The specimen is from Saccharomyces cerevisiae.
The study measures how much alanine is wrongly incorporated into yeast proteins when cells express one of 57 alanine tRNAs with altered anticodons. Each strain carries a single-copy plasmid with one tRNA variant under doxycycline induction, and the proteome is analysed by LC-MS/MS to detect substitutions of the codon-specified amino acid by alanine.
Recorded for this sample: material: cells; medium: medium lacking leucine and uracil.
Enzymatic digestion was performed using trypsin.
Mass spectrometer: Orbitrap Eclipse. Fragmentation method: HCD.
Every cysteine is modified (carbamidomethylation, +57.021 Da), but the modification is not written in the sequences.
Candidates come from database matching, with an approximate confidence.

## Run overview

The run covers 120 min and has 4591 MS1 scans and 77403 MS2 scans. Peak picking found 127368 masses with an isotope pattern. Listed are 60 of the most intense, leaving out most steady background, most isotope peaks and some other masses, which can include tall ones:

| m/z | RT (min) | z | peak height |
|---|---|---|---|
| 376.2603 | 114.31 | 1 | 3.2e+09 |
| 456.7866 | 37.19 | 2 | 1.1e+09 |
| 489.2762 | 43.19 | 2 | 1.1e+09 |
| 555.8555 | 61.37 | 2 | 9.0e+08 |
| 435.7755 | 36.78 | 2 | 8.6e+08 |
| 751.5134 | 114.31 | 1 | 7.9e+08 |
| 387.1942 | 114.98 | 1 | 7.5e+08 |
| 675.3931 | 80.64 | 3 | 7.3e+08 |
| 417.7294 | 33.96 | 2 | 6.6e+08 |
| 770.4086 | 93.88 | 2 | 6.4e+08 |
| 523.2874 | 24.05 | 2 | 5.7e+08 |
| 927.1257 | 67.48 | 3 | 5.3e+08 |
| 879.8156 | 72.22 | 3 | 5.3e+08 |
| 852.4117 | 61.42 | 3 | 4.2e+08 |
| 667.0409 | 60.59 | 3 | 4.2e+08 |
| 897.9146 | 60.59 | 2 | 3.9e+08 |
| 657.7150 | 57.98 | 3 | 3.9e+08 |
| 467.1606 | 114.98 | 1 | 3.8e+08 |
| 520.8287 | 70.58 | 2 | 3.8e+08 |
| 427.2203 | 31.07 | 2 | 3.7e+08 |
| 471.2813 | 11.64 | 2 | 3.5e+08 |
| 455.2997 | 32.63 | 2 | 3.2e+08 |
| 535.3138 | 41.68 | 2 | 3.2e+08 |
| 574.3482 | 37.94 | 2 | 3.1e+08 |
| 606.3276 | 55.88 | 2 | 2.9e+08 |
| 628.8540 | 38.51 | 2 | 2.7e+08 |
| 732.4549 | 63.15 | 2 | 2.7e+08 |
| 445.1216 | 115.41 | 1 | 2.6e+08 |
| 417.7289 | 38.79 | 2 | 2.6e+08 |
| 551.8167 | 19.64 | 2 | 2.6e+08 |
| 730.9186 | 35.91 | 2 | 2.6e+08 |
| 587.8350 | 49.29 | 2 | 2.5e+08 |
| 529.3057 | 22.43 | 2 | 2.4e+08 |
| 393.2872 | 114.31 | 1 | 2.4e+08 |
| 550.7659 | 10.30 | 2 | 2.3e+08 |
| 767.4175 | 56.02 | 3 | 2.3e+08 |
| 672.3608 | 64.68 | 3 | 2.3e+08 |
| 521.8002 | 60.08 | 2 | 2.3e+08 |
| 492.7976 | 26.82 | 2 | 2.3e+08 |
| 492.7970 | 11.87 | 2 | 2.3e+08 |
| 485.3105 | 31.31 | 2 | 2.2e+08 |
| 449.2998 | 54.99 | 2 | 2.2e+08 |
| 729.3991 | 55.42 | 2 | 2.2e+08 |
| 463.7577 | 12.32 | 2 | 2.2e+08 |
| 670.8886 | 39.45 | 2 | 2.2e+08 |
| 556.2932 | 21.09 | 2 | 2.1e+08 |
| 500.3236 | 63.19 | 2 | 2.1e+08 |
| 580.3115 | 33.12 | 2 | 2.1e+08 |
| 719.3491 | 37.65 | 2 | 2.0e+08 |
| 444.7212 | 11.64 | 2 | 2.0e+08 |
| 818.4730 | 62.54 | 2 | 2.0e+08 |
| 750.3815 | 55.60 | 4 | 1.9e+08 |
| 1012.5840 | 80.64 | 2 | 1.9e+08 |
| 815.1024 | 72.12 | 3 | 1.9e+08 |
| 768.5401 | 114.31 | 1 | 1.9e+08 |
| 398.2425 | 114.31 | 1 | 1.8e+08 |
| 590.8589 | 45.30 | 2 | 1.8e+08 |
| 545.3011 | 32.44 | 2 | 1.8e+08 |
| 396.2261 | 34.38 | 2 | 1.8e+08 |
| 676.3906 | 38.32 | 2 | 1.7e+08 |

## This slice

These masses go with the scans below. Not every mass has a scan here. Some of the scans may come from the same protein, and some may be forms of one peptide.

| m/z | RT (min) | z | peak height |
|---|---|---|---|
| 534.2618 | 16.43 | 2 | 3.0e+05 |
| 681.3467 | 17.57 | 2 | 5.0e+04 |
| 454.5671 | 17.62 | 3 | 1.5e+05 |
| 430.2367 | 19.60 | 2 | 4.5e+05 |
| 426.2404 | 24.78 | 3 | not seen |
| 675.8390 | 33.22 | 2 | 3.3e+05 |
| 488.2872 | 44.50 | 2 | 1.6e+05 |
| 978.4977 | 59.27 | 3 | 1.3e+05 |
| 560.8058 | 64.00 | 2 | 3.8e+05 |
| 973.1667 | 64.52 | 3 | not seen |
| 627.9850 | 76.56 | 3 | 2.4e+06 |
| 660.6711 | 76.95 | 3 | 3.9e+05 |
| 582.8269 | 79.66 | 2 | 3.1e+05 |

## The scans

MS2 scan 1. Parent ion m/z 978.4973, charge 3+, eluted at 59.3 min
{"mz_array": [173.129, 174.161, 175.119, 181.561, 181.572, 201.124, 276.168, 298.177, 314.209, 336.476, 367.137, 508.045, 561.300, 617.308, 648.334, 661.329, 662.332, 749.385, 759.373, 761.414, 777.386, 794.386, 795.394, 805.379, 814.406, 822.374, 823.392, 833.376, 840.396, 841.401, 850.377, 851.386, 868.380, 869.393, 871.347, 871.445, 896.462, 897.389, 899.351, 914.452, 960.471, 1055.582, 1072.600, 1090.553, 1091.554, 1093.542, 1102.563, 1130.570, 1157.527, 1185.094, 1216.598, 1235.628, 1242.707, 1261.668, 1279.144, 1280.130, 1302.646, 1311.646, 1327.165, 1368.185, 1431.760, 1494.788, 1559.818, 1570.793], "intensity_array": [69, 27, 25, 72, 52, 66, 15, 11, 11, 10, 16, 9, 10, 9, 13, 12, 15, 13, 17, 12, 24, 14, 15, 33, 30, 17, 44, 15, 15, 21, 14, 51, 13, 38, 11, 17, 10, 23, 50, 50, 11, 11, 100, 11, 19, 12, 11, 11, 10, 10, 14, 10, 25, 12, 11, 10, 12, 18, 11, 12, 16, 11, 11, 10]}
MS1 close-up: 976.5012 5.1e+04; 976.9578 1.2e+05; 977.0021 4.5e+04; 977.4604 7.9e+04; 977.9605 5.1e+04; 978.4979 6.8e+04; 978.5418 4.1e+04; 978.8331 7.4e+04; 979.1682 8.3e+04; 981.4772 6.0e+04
Likeliest peptide: TVLSTGGNSK(+42.01)AM(+15.99)SFDHK(+42.01)PTLLSEK(+42.01)SR, probability 35%
Fragment matches:
y1	175.119
y4	561.300
y5	648.334
y6	761.414
y9	1072.600
y10	1242.707
y12	1494.788
y18++	1102.563
y21++	1216.598
b2	201.124
b3	314.209
y9-NH3	1055.582
y18-H2O++	1093.542
a2	173.129

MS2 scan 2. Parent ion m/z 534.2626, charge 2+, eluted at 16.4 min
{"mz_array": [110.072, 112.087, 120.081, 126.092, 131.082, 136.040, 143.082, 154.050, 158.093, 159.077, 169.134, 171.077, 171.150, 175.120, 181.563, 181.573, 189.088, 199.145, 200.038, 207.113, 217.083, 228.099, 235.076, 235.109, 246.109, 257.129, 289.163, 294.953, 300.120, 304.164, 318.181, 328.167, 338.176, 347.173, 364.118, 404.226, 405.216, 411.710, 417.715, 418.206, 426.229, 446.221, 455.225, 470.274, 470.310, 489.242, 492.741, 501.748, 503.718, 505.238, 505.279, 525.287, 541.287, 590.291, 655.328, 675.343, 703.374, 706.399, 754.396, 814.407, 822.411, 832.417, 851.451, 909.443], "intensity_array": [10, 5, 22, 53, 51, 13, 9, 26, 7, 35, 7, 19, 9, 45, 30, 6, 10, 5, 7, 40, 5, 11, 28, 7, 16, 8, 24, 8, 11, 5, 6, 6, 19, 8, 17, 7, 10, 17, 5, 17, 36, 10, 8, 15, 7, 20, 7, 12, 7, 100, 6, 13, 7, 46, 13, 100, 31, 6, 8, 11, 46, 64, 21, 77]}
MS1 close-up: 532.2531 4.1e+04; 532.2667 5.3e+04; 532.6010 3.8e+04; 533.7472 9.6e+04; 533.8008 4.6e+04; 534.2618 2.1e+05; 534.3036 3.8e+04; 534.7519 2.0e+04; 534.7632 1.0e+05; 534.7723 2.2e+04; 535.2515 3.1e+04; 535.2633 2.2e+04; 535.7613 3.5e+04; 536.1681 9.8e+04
Likeliest peptide: SASFK(+42.01)SENR, probability 99%
Fragment matches:
y1	175.120
y2	289.163
y3	418.206
y4	505.238
y5	675.343
y5++	338.176
y6	822.411
y6++	411.710
y7	909.443
y7++	455.225
b2	159.077
b3	246.109
y1-NH3	158.093
y7-H2O++	446.221
b3-H2O	228.099
a2	131.082
int(SE-CO)	189.088
int(SF-CO)	207.113
int(SE)	217.083
int(SF)	235.109
int(FK(+42.01))	318.181
int(SFK(+42.01))	405.216
immonium R-NH3	112.087
immonium F	120.081
immonium K(ac)-NH3	126.092
Probably mixed in: SM(+15.99)ELTANER [z=2] - b2 235.076, y2 304.164, b3 364.118, y4 489.242, y5 590.291, y6 703.374, y7 832.417

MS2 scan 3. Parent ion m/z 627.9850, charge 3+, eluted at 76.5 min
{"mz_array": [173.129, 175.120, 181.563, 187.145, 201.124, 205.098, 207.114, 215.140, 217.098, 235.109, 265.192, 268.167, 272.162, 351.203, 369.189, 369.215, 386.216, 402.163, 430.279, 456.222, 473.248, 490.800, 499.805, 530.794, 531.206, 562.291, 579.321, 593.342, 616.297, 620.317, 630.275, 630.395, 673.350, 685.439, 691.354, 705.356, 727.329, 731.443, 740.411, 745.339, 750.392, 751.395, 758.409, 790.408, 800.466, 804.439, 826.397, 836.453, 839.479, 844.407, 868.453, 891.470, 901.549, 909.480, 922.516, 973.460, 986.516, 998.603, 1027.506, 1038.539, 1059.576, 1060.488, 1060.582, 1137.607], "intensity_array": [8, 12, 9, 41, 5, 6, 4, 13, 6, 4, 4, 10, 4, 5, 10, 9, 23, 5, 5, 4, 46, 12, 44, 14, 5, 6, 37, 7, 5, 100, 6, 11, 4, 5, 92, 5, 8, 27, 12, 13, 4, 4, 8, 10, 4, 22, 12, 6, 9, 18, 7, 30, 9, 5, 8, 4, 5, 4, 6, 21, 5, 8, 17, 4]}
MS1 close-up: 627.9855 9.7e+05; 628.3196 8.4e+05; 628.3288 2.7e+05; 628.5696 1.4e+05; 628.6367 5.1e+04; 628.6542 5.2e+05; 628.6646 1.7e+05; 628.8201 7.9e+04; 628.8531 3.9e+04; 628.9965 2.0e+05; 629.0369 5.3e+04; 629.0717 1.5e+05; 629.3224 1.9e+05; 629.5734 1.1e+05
Likeliest peptide: unidentified

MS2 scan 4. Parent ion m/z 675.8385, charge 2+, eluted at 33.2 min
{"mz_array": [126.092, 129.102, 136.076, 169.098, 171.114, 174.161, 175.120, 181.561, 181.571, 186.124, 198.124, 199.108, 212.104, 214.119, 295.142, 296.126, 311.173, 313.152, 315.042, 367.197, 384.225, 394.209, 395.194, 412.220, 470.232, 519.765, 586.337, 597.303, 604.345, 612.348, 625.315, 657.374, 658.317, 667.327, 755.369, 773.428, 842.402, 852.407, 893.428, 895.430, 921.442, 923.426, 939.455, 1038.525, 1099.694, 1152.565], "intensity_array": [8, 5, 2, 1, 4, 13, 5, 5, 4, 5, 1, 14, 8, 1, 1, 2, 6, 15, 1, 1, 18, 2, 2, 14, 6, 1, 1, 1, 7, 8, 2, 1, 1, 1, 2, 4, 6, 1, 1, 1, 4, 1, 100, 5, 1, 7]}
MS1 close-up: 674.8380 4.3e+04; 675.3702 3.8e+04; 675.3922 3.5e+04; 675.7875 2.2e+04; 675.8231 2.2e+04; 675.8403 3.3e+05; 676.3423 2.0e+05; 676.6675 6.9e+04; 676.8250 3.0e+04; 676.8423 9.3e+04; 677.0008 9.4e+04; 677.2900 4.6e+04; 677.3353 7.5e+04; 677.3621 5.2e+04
Likeliest peptide: TPNVPSGTSFSTR, probability 99%
Fragment matches:
y1	175.120
y5	597.303
y7	755.369
y8	842.402
y9	939.455
y9++	470.232
y10	1038.525
y10++	519.765
y11	1152.565
y12++	625.315
b2	199.108
b3	313.152
b4	412.220
y9-H2O	921.442
b3-H2O	295.142
b3-NH3	296.126
b4-H2O	394.209
b4-NH3	395.194
a2	171.114
a4	384.225
prec-NH3++	667.327
int(NV-CO)	186.124
int(PN)	212.104
int(NV)	214.119
int(PNV)	311.173

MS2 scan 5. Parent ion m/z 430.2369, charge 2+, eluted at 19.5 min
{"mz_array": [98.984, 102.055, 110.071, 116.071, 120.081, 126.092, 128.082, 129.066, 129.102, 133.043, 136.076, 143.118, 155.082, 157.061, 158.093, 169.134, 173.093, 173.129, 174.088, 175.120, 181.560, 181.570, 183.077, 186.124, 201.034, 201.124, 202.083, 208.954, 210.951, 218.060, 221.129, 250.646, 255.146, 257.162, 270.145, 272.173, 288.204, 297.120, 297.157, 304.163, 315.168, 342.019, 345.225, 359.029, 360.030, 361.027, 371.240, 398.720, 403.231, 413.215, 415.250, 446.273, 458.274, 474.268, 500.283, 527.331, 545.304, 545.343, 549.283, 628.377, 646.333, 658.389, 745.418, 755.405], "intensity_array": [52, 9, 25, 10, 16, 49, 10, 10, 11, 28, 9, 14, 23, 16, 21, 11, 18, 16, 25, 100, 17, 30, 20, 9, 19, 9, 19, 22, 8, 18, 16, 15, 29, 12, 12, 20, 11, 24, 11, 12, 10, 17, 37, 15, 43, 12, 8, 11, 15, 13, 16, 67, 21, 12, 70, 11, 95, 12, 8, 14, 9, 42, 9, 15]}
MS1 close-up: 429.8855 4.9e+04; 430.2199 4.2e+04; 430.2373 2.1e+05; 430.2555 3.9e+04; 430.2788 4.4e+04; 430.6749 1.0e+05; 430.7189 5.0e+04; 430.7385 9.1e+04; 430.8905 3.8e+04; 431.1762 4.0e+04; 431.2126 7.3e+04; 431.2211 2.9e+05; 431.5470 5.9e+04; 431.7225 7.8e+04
Likeliest peptide: NSLSSVPR, probability 99%
Fragment matches:
y1	175.120
y2	272.173
y3	371.240
y4	458.274
y5	545.304
y6	658.389
y7	745.418
b2	202.083
b3	315.168
y1-NH3	158.093
y2-NH3	255.146
y4-NH3++	221.129
b3-H2O	297.157
a2	174.088

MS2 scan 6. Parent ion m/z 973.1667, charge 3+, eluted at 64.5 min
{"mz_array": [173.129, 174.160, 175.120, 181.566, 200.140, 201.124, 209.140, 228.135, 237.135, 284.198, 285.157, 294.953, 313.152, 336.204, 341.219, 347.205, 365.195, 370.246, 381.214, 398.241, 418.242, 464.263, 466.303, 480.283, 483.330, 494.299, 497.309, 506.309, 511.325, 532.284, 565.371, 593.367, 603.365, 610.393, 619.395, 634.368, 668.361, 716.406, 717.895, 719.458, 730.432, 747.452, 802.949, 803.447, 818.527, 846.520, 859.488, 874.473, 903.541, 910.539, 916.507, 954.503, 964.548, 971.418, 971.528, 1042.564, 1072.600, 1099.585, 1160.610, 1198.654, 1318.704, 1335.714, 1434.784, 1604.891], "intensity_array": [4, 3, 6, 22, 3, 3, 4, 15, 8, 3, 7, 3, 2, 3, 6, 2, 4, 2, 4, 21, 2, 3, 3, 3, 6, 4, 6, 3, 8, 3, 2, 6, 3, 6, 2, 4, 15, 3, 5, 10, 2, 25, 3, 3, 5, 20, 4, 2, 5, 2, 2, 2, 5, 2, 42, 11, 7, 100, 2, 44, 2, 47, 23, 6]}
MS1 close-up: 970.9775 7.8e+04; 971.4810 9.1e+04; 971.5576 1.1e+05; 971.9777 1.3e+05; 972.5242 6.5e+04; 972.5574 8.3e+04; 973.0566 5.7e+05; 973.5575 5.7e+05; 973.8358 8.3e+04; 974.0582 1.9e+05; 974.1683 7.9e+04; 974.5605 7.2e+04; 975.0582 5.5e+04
Likeliest peptide: no confident match

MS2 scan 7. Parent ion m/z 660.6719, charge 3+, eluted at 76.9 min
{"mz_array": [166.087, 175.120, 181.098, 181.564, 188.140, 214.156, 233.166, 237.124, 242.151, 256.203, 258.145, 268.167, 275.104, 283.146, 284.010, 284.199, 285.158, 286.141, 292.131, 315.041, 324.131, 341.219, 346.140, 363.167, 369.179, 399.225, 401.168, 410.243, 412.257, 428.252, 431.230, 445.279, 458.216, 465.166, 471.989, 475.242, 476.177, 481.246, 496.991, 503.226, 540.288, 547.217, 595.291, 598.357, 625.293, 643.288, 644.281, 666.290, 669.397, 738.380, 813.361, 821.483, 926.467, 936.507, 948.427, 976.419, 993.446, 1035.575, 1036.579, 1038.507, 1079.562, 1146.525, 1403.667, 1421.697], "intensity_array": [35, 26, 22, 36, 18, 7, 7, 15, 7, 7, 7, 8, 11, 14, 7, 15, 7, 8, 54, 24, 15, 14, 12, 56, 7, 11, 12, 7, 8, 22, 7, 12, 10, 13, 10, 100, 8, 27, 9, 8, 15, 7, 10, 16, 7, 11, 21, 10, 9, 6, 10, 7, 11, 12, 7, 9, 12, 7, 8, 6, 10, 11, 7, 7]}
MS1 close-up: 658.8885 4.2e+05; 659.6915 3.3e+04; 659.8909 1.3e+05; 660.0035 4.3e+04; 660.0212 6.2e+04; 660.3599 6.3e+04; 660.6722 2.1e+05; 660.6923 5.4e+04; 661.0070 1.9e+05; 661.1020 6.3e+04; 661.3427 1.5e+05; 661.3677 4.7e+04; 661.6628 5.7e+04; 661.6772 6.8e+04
Likeliest peptide: no peptide assigned

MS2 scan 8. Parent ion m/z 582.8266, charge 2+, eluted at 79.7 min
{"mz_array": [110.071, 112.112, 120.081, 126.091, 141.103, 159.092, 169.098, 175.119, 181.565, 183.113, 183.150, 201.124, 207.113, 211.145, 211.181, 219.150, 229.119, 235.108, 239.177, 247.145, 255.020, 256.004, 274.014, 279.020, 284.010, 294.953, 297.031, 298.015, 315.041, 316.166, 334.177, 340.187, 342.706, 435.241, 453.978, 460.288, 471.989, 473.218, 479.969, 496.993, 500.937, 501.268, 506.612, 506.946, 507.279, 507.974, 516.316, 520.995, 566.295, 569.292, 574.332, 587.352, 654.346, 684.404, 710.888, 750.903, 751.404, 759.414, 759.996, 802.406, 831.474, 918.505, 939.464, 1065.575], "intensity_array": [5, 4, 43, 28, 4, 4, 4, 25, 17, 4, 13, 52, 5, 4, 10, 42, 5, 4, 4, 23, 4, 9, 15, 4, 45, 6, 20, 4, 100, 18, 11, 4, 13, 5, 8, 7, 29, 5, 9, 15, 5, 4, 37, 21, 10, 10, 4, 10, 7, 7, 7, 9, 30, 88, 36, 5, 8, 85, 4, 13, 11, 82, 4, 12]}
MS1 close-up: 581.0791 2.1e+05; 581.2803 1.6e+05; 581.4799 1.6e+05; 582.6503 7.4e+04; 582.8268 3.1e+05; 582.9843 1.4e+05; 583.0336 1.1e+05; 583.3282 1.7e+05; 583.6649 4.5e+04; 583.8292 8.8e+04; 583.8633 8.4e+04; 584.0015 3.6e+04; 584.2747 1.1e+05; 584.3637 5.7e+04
Likeliest peptide: VFSFPALLDR, probability 99%
Fragment matches:
y1	175.119
y4	516.316
y5	587.352
y6	684.404
y6++	342.706
y7	831.474
y8	918.505
y9	1065.575
b2	247.145
b3	334.177
b3-H2O	316.166
a2	219.150
immonium F	120.081

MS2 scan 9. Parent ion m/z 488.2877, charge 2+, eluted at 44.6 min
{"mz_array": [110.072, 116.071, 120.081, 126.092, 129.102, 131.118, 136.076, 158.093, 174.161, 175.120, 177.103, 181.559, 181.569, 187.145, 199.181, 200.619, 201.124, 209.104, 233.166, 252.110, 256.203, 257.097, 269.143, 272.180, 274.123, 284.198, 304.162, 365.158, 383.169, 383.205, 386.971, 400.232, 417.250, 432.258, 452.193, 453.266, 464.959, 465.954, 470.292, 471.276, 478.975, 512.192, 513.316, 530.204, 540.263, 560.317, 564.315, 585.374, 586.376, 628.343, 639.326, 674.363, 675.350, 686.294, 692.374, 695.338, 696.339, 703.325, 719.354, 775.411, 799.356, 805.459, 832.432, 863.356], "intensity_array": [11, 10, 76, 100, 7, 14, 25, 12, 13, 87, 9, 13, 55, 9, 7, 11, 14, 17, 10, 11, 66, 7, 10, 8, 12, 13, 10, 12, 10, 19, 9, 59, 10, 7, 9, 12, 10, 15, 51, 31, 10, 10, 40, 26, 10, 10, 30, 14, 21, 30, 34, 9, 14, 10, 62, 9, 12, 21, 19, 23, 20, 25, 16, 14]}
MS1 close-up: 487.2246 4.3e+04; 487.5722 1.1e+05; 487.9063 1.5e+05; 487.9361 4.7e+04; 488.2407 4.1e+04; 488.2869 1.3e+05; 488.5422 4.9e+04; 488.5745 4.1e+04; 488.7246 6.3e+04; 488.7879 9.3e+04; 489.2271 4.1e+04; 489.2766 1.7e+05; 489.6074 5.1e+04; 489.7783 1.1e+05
Likeliest peptide: K(+42.01)LQFIER, probability 99%
Fragment matches:
y1	175.120
y2	304.162
y3	417.250
y4	564.315
y5	692.374
y6	805.459
b2	284.198
y1-NH3	158.093
y5-H2O	674.363
y5-NH3	675.350
a2	256.203
immonium F	120.081
immonium K(ac)-NH3	126.092

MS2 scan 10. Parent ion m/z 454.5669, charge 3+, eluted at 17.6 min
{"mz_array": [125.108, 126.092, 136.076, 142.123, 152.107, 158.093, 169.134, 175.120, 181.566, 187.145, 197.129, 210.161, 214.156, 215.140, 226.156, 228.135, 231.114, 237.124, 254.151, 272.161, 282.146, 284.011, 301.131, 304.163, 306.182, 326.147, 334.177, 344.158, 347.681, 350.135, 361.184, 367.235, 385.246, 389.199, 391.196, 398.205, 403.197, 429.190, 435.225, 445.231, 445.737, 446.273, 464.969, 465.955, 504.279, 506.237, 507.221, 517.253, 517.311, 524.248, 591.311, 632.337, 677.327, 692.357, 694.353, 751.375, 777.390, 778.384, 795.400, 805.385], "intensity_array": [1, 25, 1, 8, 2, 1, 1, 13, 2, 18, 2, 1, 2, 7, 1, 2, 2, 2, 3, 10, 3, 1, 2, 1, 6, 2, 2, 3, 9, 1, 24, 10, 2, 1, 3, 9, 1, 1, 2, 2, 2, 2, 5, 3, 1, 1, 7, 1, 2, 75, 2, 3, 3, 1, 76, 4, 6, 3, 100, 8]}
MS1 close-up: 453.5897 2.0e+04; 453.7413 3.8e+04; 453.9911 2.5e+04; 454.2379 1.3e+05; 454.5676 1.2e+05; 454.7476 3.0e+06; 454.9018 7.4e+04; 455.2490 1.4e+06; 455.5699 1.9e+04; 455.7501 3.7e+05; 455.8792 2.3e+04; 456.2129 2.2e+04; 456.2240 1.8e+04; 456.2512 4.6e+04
Likeliest peptide: YHQAK(+42.01)TSLTDR, probability 90%
Fragment matches:
y1	175.120
y3	391.196
y4	504.279
y5	591.311
y6	692.357
b2	301.131
b3	429.190
y1-NH3	158.093
immonium K(ac)-NH3	126.092
immonium Y	136.076

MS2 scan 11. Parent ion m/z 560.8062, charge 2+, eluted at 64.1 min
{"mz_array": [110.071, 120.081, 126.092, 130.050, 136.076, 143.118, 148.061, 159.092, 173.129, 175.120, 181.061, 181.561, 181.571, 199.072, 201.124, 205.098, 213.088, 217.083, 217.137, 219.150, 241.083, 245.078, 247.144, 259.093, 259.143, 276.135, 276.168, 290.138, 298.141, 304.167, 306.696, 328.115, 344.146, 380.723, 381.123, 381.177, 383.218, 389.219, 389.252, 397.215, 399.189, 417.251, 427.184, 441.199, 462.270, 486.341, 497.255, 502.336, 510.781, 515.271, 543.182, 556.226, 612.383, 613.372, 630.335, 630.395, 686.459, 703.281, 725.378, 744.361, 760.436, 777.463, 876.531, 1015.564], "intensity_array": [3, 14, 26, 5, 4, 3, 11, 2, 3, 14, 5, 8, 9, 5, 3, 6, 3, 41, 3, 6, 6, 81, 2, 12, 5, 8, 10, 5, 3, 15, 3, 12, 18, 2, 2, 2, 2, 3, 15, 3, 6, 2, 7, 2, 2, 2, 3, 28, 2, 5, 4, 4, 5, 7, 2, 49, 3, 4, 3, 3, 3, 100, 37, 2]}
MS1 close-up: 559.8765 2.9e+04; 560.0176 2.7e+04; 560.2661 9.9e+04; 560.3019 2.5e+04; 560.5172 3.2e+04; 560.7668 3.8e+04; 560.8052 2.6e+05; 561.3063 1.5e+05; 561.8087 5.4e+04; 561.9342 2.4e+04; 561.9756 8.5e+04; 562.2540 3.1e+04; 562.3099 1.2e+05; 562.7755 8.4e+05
Likeliest peptide: DEVFQLITR, probability 99%
Fragment matches:
y1	175.120
y2	276.168
y3	389.252
y4	502.336
y5	630.395
y6	777.463
y7	876.531
b2	245.078
b3	344.146
y2-NH3	259.143
y5-H2O	612.383
y5-NH3	613.372
y5-H2O++	306.696
y6-NH3	760.436
y6-NH3++	380.723
a2	217.083
int(VF-CO)	219.150
int(VF)	247.144
int(FQ)	276.135
int(FQL)	389.219
immonium F	120.081

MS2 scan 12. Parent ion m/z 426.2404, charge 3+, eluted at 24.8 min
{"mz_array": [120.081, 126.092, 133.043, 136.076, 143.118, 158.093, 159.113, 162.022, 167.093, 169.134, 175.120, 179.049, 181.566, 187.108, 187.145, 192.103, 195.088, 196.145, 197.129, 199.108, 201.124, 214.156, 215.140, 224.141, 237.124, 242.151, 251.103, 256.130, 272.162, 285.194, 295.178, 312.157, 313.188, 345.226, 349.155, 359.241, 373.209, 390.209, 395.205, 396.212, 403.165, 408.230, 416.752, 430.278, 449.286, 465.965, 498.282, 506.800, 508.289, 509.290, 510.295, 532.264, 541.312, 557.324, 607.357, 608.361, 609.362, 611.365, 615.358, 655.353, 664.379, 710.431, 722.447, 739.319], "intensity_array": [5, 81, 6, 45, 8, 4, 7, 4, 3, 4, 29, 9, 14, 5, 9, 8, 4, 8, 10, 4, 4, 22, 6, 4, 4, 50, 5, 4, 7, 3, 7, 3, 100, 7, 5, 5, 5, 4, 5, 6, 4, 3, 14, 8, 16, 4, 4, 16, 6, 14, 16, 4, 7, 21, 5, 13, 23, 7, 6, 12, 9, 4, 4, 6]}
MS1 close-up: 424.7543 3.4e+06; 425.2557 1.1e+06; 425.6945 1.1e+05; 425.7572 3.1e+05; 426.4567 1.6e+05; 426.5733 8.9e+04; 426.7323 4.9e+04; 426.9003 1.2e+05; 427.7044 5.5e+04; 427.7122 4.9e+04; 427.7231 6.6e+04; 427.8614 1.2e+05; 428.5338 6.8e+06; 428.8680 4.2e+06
Likeliest peptide: YTDK(+42.01)VLSRPR, probability 80%
Fragment matches:
y1	175.120
y7++	449.286
y8++	506.800
y9++	557.324
y1-NH3	158.093
y4-NH3	498.282
y5-NH3	611.365
y6-NH3	710.431
a2	237.124
immonium K(ac)-NH3	126.092
immonium Y	136.076
immonium K(ac)	143.118

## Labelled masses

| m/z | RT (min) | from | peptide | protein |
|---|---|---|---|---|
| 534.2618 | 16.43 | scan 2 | SASFK(+42.01)SENR | FYV8 |
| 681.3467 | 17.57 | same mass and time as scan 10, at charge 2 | YHQAK(+42.01)TSLTDR | DNF3 |
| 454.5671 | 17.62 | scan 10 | YHQAK(+42.01)TSLTDR | DNF3 |
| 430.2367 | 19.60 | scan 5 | NSLSSVPR | DNF3 |
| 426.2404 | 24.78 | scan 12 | YTDK(+42.01)VLSRPR (uncertain) | DNF3, if the peptide is right |
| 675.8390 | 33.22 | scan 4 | TPNVPSGTSFSTR | LAM6 |
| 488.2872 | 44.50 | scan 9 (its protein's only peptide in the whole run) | K(+42.01)LQFIER | BPH1 (rests on one peptide) |
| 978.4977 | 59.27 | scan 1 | TVLSTGGNSK(+42.01)AM(+15.99)SFDHK(+42.01)PTLLSEK(+42.01)SR (only a guess) | PTC3, if the peptide is right |
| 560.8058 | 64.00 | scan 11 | DEVFQLITR | LAM6 |
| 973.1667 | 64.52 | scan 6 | not assigned | - |
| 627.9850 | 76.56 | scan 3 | not assigned | - |
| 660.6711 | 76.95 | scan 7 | not assigned | - |
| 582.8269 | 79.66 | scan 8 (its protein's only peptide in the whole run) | VFSFPALLDR | ECM22 (rests on one peptide) |

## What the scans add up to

- Scans 4 and 11: 2 peptides of Membrane-anchored lipid-binding protein LAM6 (LAM6, Q08001). These scans cover residues 255-263 and 503-515 of its 693 residues.
- Scans 5 and 10: 2 peptides of Probable phospholipid-transporting ATPase DNF3 (DNF3, Q12674). These scans cover residues 899-906 and 1055-1065 of its 1656 residues. Scan 12 may belong here too.